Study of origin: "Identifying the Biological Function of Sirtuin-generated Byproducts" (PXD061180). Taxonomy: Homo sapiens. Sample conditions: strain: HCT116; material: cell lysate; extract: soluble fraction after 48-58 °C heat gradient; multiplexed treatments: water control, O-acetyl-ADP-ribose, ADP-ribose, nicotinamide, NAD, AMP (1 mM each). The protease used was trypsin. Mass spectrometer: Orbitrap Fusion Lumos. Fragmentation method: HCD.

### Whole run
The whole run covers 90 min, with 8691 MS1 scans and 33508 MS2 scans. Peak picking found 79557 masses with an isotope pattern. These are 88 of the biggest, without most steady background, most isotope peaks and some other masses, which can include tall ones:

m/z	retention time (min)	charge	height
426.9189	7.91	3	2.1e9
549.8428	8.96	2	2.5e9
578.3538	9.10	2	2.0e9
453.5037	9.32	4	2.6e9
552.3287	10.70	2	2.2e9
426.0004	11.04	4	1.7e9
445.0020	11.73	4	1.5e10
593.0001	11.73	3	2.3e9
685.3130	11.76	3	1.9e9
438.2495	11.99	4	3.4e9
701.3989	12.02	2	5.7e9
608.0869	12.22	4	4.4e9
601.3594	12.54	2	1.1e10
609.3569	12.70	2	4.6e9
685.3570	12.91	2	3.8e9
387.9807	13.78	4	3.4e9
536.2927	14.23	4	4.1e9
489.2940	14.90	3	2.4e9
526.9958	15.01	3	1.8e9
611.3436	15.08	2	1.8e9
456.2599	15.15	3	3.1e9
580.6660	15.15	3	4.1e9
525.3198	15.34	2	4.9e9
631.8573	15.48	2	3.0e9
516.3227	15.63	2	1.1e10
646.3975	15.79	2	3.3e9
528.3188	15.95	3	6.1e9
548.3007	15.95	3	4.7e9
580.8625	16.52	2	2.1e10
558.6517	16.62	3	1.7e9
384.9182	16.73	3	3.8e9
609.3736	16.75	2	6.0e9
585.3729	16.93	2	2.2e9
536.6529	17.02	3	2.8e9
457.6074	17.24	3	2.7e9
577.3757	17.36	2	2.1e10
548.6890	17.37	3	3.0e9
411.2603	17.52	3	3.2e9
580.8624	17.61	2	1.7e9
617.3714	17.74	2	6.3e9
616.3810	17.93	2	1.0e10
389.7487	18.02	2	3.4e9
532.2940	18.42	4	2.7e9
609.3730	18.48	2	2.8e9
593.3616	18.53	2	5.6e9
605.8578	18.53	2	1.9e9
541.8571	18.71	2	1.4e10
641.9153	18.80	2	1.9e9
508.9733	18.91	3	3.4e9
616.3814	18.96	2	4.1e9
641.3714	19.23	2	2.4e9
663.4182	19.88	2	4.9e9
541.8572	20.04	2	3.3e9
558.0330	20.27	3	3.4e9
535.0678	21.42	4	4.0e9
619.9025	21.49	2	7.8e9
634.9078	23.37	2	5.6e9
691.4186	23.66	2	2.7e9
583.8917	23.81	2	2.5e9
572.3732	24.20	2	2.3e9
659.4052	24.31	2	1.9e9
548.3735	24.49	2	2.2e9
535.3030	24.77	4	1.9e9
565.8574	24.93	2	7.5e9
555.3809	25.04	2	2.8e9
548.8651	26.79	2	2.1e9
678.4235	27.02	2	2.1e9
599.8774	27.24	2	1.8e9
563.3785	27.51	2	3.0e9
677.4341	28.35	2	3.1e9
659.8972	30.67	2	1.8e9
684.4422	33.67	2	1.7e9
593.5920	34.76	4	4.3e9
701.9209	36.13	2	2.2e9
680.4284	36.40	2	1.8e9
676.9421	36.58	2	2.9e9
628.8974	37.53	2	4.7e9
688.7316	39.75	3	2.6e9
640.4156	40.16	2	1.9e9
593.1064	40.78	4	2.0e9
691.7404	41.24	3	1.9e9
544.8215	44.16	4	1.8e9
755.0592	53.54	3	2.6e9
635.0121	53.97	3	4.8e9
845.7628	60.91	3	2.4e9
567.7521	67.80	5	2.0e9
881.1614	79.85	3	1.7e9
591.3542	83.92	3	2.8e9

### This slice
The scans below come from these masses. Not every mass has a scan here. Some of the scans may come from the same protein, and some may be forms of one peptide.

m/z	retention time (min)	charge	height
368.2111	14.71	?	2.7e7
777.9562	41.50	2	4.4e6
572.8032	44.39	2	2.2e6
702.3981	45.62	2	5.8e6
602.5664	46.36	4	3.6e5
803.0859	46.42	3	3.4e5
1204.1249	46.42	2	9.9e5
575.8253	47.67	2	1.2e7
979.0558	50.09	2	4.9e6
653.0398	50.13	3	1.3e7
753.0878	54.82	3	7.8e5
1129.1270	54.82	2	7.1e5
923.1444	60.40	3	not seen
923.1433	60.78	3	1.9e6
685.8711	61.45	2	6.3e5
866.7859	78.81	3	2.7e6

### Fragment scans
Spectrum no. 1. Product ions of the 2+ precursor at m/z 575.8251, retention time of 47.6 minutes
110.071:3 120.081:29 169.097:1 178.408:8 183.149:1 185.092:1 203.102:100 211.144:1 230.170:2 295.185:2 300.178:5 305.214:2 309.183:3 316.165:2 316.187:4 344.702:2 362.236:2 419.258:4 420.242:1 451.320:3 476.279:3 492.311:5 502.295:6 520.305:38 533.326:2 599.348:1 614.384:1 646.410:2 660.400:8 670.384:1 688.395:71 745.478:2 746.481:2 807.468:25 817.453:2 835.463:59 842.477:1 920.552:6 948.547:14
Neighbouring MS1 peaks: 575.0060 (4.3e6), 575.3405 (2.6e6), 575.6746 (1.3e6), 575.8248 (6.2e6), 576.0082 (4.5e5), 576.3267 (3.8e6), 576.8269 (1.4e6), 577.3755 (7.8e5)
Fragment annotation: 120.081 [immonium F], 169.097 [int PA], 183.149 [int LP-CO], 185.092 [y2-H2O+], 203.102 [y2+], 211.144 [int LP], 305.214 [whole tag], 316.165 [int PAF], 316.187 [y3+], 362.236 [b1+], 419.258 [b2+], 492.311 [a3+], 502.295 [b3-H2O+], 520.305 [b3+], 599.348 [b4-H2O+], 660.400 [a5+], 670.384 [b5-H2O+], 688.395 [b5+], 807.468 [a6+], 817.453 [b6-H2O+], 835.463 [b6+], 920.552 [a7+], 948.547 [b7+]
Ranked matches:
1) [TMTpro]-GGTPAFLPS | almost certain, 99%
From: PDZ and LIM domain protein 2 (PDLIM2, Q96JY6)

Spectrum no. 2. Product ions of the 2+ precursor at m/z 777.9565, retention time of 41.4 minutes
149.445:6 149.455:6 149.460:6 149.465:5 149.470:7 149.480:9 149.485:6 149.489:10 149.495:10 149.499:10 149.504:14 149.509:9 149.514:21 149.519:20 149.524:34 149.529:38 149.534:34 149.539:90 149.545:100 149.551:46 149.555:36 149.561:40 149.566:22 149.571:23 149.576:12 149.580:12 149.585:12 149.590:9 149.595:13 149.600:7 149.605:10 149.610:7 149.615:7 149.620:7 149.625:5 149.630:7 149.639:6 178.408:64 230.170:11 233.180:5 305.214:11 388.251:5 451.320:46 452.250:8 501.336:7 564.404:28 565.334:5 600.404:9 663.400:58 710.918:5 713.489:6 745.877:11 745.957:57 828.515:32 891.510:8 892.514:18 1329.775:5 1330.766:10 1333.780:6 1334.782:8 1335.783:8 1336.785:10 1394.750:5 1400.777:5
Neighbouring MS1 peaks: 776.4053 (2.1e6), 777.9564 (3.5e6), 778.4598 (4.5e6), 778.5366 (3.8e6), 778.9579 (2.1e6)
Fragment annotation: 305.214 [whole tag], 451.320 [y1+], 452.250 [b1+], 501.336 [b2-CH4SO+], 565.334 [b2+], 600.404 [b3-CH4SO+], 663.400 [y3+], 713.489 [b4-CH4SO+], 745.957 [precursor-CH4SO++], 828.515 [b5-CH4SO+], 891.510 [y5+], 892.514 [b5+]
Ranked matches:
1) [TMTpro]-M[Oxidation]LVIDPDK[TMTpro] | highly likely, 90%
From: Mitogen-activated protein kinase 9 (MAPK9, P45984)

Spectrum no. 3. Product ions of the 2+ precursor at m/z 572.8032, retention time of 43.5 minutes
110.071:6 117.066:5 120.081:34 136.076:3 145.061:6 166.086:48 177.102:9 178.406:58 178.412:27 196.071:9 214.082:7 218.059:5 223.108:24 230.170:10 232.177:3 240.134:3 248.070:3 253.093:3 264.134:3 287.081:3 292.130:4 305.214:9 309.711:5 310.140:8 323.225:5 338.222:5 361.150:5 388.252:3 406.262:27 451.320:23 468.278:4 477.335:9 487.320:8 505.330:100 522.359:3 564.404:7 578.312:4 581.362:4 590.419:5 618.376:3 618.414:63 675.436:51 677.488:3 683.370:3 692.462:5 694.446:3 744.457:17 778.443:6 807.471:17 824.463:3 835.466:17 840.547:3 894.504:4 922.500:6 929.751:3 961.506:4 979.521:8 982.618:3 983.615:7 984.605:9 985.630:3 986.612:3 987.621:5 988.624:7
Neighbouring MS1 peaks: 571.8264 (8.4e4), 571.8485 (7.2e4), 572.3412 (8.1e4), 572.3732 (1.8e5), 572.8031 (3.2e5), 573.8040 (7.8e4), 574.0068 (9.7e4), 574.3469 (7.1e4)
Fragment annotation: 117.066 [int SG-CO], 120.081 [immonium F], 145.061 [int SG], 166.086 [y1+], 218.059 [int GC[Carbamidomethyl]], 223.108 [y2+], 248.070 [int C[Carbamidomethyl]S], 292.130 [y3-H2O+], 305.214 [whole tag], 310.140 [y3+], 406.262 [b1+], 477.335 [a2+], 487.320 [b2-H2O+], 505.330 [b2+], 590.419 [a3+], 618.414 [b3+], 675.436 [b4+], 807.471 [a5+], 835.466 [b5+], 894.504 [a6+], 922.500 [b6+], 961.506 [b7-H2O+], 979.521 [b7+]
Ranked matches:
1) [TMTpro]-TVIGC[Carbamidomethyl]SGF | almost certain, 99%
From: Proteasome subunit beta type-1 (PSMB1, P20618)

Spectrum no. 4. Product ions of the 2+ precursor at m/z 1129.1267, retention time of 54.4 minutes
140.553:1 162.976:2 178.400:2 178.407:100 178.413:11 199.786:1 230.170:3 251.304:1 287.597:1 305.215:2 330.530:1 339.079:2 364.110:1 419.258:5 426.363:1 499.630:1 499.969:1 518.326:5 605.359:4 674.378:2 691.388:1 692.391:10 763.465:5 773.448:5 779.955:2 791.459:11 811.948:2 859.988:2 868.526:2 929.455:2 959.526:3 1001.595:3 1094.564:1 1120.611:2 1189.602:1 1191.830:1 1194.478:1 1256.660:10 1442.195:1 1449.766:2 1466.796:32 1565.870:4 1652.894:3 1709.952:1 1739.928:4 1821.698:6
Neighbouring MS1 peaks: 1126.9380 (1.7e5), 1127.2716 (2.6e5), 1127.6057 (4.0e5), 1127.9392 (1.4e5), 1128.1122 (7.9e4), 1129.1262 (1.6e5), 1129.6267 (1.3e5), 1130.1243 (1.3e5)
Fragment annotation: 305.215 [whole tag], 419.258 [b1+], 518.326 [b2+], 605.359 [b3+], 674.378 [b4-H2O+], 692.391 [b4+], 763.465 [a5+], 773.448 [b5-H2O+], 791.459 [b5+], 959.526 [y9+], 1001.595 [b7+], 1120.611 [precursor-NH3++], 1256.660 [y12+], 1449.766 [y14-NH3+], 1466.796 [y14+], 1565.870 [y15+], 1652.894 [y16+], 1739.928 [y17+]
Ranked matches:
1) [TMTpro]-NVSSVPLPAENVTITAGQR | highly likely, 90%
From: Ubiquitin-associated protein 2-like (UBAP2L, Q14157)

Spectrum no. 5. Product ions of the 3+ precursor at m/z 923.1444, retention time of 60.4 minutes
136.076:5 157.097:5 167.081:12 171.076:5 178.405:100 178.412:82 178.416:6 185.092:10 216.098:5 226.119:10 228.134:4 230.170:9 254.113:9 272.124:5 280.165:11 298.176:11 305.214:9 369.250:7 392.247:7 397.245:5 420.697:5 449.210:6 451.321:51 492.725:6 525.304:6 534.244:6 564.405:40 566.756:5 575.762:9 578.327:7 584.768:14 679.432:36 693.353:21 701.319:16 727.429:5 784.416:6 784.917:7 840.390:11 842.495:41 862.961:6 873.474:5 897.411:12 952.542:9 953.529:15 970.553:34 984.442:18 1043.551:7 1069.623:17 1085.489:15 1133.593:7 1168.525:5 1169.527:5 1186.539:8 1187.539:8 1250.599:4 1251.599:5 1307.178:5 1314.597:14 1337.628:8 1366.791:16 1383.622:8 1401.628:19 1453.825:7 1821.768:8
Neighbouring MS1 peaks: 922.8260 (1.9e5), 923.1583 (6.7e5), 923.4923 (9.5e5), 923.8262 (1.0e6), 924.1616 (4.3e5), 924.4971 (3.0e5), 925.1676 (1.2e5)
Fragment annotation: 136.076 [immonium Y], 157.097 [int SP-CO], 167.081 [int SP-H2O], 185.092 [int SP], 216.098 [int QS], 228.134 [int VQ], 254.113 [int SPS-H2O], 272.124 [int SPS], 280.165 [int PSL-H2O], 298.176 [int PSL], 305.214 [whole tag], 392.247 [b1+], 397.245 [int PSLV], 451.321 [y1+], 525.304 [int PSLVQ], 564.405 [y2+], 578.327 [b2+], 679.432 [y3+], 693.353 [b3+], 840.390 [b4+], 842.495 [y4+], 897.411 [b5+], 952.542 [y5-H2O+], 953.529 [y5-NH3+], 970.553 [y5+], 984.442 [b6+], 1069.623 [y6+], 1085.489 [b7+], 1168.525 [b8-H2O+], 1169.527 [b8-H2O+ M+1], 1186.539 [b8+], 1187.539 [b8+ M+1], 1250.599 [b9-CH4SO+], 1251.599 [b9-CH4SO+ M+1], 1314.597 [b9+], 1337.628 [b10-CH4SO+], 1366.791 [y9+], 1383.622 [b10-H2O+], 1401.628 [b10+], 1453.825 [y10+]
Ranked matches:
1) [TMTpro]-SWDM[Oxidation]GSTTQSPSLVQYDLK[TMTpro] | almost certain, 99%
From: Ubiquitin-associated protein 2-like (UBAP2L, Q14157)

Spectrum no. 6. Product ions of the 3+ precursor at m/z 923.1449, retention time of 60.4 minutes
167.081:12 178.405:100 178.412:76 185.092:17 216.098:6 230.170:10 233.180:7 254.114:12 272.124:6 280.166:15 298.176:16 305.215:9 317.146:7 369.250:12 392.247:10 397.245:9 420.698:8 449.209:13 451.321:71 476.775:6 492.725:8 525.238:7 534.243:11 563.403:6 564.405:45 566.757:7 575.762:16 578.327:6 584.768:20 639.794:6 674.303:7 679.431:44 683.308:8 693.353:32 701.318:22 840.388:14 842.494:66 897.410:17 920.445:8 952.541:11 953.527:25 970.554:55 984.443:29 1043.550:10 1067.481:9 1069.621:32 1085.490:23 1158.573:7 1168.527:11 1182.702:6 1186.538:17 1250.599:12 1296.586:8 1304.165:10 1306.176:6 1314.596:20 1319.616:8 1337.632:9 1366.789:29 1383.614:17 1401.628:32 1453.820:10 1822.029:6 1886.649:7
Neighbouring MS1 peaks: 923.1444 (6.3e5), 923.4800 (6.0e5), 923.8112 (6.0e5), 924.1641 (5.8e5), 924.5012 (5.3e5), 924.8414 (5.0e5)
The same precursor as scan 5 and at about the same time. Recurring here: scan 5's y1+, y2+, y3+, y4+, y5+, y6+, y9+ and y10+.
Fragment annotation: 167.081 [int SP-H2O], 185.092 [int SP], 216.098 [int QS], 254.114 [int SPS-H2O], 272.124 [int SPS], 280.166 [int PSL-H2O], 298.176 [int PSL], 305.215 [whole tag], 317.146 [int TQS], 392.247 [b1+], 397.245 [int PSLV], 451.321 [y1+], 476.775 [y5-H2O++], 564.405 [y2+], 578.327 [b2+], 679.431 [y3+], 693.353 [b3+], 840.388 [b4+], 842.494 [y4+], 897.410 [b5+], 920.445 [b6-CH4SO+], 952.541 [y5-H2O+], 953.527 [y5-NH3+], 970.554 [y5+], 984.443 [b6+], 1067.481 [b7-H2O+], 1069.621 [y6+], 1085.490 [b7+], 1168.527 [b8-H2O+], 1182.702 [y7+], 1186.538 [b8+], 1250.599 [b9-CH4SO+], 1296.586 [b9-H2O+], 1314.596 [b9+], 1337.632 [b10-CH4SO+], 1366.789 [y9+], 1383.614 [b10-H2O+], 1401.628 [b10+], 1453.820 [y10+]
Ranked matches:
1) [TMTpro]-SWDM[Oxidation]GSTTQSPSLVQYDLK[TMTpro] | almost certain, 99%
From: Ubiquitin-associated protein 2-like (UBAP2L, Q14157)

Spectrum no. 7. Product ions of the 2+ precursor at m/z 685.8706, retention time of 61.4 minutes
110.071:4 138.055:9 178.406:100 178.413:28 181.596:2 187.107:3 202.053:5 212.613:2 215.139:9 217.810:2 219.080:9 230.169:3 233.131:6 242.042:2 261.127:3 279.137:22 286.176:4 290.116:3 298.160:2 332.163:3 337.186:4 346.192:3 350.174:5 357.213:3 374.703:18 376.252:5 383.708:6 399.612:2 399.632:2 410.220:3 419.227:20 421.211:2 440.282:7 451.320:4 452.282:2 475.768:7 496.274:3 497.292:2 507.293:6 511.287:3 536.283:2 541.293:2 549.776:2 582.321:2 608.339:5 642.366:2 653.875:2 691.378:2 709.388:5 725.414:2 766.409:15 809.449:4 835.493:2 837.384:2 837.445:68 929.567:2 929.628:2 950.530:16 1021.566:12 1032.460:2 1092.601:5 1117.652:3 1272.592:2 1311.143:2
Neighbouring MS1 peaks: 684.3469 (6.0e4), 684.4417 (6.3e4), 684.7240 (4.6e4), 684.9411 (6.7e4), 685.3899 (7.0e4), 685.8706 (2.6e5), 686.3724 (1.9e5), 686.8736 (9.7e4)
Fragment annotation: 215.139 [y2-CH4SO+], 261.127 [y2-H2O+], 279.137 [y2+], 286.176 [y3-CH4SO+], 290.116 [int AAM[Oxidation]], 332.163 [y3-H2O+], 350.174 [y3+], 357.213 [y4-CH4SO+], 376.252 [b1+], 421.211 [y4+], 507.293 [b2+], 608.339 [b3+], 653.875 [precursor-CH4SO++], 691.378 [b4-H2O+], 709.388 [b4+], 766.409 [b5+], 809.449 [a6+], 837.445 [b6+], 950.530 [b7+], 1021.566 [b8+], 1092.601 [b9+]
Ranked matches:
1) [TMTpro]-AMTTGAIAAM[Oxidation]L | almost certain, 99%
From: Proteasome subunit beta type-1 (PSMB1, P20618)

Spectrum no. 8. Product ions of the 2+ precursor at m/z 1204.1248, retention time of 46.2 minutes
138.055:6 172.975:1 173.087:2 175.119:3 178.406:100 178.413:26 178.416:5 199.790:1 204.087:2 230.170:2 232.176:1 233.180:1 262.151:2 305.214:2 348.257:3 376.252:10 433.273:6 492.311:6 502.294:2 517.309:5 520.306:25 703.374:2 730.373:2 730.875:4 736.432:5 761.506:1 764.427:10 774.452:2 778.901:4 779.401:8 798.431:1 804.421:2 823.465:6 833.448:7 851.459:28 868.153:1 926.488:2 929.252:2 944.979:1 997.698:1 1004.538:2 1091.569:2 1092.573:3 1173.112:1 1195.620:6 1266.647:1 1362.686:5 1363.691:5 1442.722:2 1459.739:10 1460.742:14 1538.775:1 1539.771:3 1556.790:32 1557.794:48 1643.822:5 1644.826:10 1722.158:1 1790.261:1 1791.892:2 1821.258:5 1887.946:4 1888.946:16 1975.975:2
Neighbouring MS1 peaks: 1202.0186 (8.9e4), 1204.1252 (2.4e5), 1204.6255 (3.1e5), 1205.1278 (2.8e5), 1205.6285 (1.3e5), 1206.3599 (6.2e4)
Fragment annotation: 175.119 [y1+], 262.151 [y2+], 305.214 [whole tag], 348.257 [a1+], 376.252 [b1+], 433.273 [b2+], 492.311 [a3+], 502.294 [b3-H2O+], 517.309 [y5+], 520.306 [b3+], 703.374 [y7+], 730.373 [y15++], 730.875 [y15++ M+1], 736.432 [a5+], 764.427 [b5+], 778.901 [y16++], 804.421 [y8+], 823.465 [a6+], 833.448 [b6-H2O+], 851.459 [b6+], 1004.538 [y10+], 1091.569 [y11+], 1092.573 [y11+ M+1], 1195.620 [precursor-NH3++], 1362.686 [y14+], 1363.691 [y14+ M+1], 1442.722 [y15-NH3+], 1459.739 [y15+], 1460.742 [y15+ M+1], 1538.775 [y16-H2O+], 1539.771 [y16-NH3+], 1556.790 [y16+], 1557.794 [y16+ M+1], 1643.822 [y17+], 1887.946 [y19+]
Ranked matches:
1) [TMTpro]-AGSPFSPPPSSSSLTGEAAISR | almost certain, 99%
From: PDZ and LIM domain protein 2 (PDLIM2, Q96JY6)

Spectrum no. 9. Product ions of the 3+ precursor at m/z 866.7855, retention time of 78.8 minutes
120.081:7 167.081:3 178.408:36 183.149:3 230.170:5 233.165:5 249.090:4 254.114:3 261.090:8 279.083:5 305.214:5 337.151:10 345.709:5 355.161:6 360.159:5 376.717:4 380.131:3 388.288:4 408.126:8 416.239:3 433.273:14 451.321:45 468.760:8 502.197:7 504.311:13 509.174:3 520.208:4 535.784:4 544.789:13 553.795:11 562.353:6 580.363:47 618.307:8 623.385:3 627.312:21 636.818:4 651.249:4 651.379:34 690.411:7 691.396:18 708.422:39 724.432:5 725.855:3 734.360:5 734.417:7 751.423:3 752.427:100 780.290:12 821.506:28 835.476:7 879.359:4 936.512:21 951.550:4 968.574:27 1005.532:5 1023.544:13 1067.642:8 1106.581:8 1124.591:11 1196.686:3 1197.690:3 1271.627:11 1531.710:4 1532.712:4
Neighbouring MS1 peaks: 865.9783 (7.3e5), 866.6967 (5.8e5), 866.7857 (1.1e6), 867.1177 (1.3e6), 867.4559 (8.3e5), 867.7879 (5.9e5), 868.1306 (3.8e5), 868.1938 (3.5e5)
Fragment annotation: 120.081 [immonium F], 249.090 [int TM[Oxidation]], 261.090 [int ME], 279.083 [int M[Oxidation]M], 305.214 [whole tag], 345.709 [y3-H2O++], 360.159 [int MEV], 380.131 [int TM[Oxidation]M], 408.126 [int M[Oxidation]ME], 433.273 [b1+], 451.321 [y1+], 504.311 [b2+], 509.174 [int TM[Oxidation]ME], 520.208 [int PSSTM[Oxidation]], 562.353 [y2-H2O+], 580.363 [y2+], 623.385 [a3+], 651.249 [int PSSTM[Oxidation]M], 651.379 [b3+], 690.411 [y3-H2O+], 691.396 [y3-NH3+], 708.422 [y3+], 724.432 [a4+], 734.417 [b4-H2O+], 752.427 [b4+], 821.506 [y4+], 936.512 [b6+], 951.550 [y5-NH3+], 968.574 [y5+], 1005.532 [b7-H2O+], 1023.544 [b7+], 1067.642 [y6+], 1106.581 [b8-H2O+], 1124.591 [b8+], 1196.686 [y7+], 1197.690 [y7+ M+1], 1271.627 [b9+], 1531.710 [b11+], 1532.712 [b11+ M+1]
Ranked matches:
1) [TMTpro]-QAFTPSSTM[Oxidation]MEVFLQEK[TMTpro] | highly likely, 90%
2) [TMTpro]-QAFTPSSTMM[Oxidation]EVFLQEK[TMTpro] | less likely, 10%
From: Ubiquitin-associated protein 2-like (UBAP2L, Q14157)

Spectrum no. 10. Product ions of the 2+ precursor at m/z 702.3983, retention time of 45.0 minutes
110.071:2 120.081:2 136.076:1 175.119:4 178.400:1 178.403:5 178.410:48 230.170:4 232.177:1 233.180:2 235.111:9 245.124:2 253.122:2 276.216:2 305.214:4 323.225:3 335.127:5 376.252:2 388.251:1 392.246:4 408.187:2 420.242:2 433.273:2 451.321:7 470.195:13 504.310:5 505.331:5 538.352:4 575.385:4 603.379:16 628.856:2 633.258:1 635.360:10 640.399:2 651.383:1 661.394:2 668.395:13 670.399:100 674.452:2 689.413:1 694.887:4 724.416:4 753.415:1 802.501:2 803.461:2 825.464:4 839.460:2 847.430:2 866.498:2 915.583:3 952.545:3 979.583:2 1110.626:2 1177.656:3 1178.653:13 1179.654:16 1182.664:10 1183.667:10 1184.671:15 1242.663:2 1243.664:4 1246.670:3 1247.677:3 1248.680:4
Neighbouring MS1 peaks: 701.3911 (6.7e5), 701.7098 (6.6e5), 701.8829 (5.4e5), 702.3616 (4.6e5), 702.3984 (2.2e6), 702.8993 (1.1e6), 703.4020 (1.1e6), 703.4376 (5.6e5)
Fragment annotation: 136.076 [immonium Y], 175.119 [y1+], 245.124 [y2-NH3+], 305.214 [whole tag], 408.187 [y3-NH3+], 651.383 [y5+], 670.399 [precursor-CH4SO++], 689.413 [b4-CH4SO+], 753.415 [b4+], 802.501 [b5-CH4SO+], 839.460 [y7+], 866.498 [b5+], 915.583 [b6-CH4SO+], 952.545 [y8+], 979.583 [b6+]
Ranked matches:
1) [TMTpro]-M[Oxidation]LSTILYSR | highly likely, 90%
From: Proteasome subunit beta type-1 (PSMB1, P20618)

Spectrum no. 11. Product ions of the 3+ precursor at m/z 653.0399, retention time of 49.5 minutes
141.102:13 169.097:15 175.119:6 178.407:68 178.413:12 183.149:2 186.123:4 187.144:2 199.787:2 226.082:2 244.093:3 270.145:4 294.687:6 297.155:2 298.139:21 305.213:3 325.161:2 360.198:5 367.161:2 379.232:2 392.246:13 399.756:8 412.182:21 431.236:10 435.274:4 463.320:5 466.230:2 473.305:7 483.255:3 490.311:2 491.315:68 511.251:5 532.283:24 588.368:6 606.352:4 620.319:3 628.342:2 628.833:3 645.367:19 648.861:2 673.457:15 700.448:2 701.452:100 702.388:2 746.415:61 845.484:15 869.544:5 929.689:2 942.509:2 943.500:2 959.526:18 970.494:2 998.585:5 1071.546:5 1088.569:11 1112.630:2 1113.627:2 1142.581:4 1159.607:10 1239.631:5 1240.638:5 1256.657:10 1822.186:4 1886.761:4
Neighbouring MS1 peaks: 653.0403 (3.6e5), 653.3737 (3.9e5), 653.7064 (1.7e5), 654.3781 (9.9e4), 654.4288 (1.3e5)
Relative to scan 4, this peptide measures about 300.14 Da lighter. The peaks in common include that scan's y9+ and y12+. Moved by the same mass: scan 4's b4+ to 392.246 (b1+ here), b5+ to 491.315 (b2+ here), b7+ to 701.452 (b4+ here).
Fragment annotation: 141.102 [int PA-CO], 169.097 [int PA], 175.119 [y1+], 226.082 [int EN-H2O], 244.093 [int EN], 298.139 [int PAE], 305.213 [whole tag], 360.198 [y3+], 379.232 [int PLPA], 392.246 [b1+], 412.182 [int PAEN], 431.236 [y4+], 463.320 [a2+], 473.305 [b2-H2O+], 491.315 [b2+], 511.251 [int PAENV], 532.283 [y5+], 588.368 [b3+], 620.319 [y12-NH3++], 628.342 [y6-NH3+], 628.833 [y12++], 645.367 [y6+], 673.457 [a4+], 701.452 [b4+], 746.415 [y7+], 845.484 [y8+], 869.544 [b6+], 959.526 [y9+], 998.585 [b7+], 1071.546 [y10-NH3+], 1088.569 [y10+], 1112.630 [b8+], 1113.627 [b8+ M+1], 1142.581 [y11-NH3+], 1159.607 [y11+], 1239.631 [y12-NH3+], 1240.638 [y12-NH3+ M+1], 1256.657 [y12+]
Ranked matches:
1) [TMTpro]-SVPLPAENVTITAGQR | almost certain, 99%
From: Ubiquitin-associated protein 2-like (UBAP2L, Q14157)

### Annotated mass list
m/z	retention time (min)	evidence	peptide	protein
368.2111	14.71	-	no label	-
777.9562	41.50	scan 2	[TMTpro]-M[Oxidation]LVIDPDK[TMTpro]	MAPK9
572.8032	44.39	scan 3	[TMTpro]-TVIGC[Carbamidomethyl]SGF	PSMB1
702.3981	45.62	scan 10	[TMTpro]-M[Oxidation]LSTILYSR	PSMB1
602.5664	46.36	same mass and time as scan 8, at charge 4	[TMTpro]-AGSPFSPPPSSSSLTGEAAISR	PDLIM2
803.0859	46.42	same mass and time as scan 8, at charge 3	[TMTpro]-AGSPFSPPPSSSSLTGEAAISR	PDLIM2
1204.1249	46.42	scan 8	[TMTpro]-AGSPFSPPPSSSSLTGEAAISR	PDLIM2
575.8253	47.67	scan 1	[TMTpro]-GGTPAFLPS	PDLIM2
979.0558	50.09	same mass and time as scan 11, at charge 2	[TMTpro]-SVPLPAENVTITAGQR	UBAP2L
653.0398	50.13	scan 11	[TMTpro]-SVPLPAENVTITAGQR	UBAP2L
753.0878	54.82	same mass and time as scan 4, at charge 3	[TMTpro]-NVSSVPLPAENVTITAGQR	UBAP2L
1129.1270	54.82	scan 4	[TMTpro]-NVSSVPLPAENVTITAGQR	UBAP2L
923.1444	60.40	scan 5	[TMTpro]-SWDM[Oxidation]GSTTQSPSLVQYDLK[TMTpro]	UBAP2L
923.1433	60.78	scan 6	[TMTpro]-SWDM[Oxidation]GSTTQSPSLVQYDLK[TMTpro]	UBAP2L
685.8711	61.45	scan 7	[TMTpro]-AMTTGAIAAM[Oxidation]L	PSMB1
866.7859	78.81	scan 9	[TMTpro]-QAFTPSSTM[Oxidation]MEVFLQEK[TMTpro] (site uncertain)	UBAP2L

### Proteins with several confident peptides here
- Scans 1 and 8: 2 peptides of PDZ and LIM domain protein 2 (PDLIM2, Q96JY6). These scans cover residues 132-153 and 255-263 of its 352 residues.
- Scans 3, 7 and 10: 3 peptides of Proteasome subunit beta type-1 (PSMB1, P20618). These scans cover residues 78-85 and 110-127 of its 241 residues.
- Scans 4, 5, 6, 9 and 11: 4 peptides of Ubiquitin-associated protein 2-like (UBAP2L, Q14157). These scans cover residues 263-281, 389-407 and 422-438 of its 1087 residues.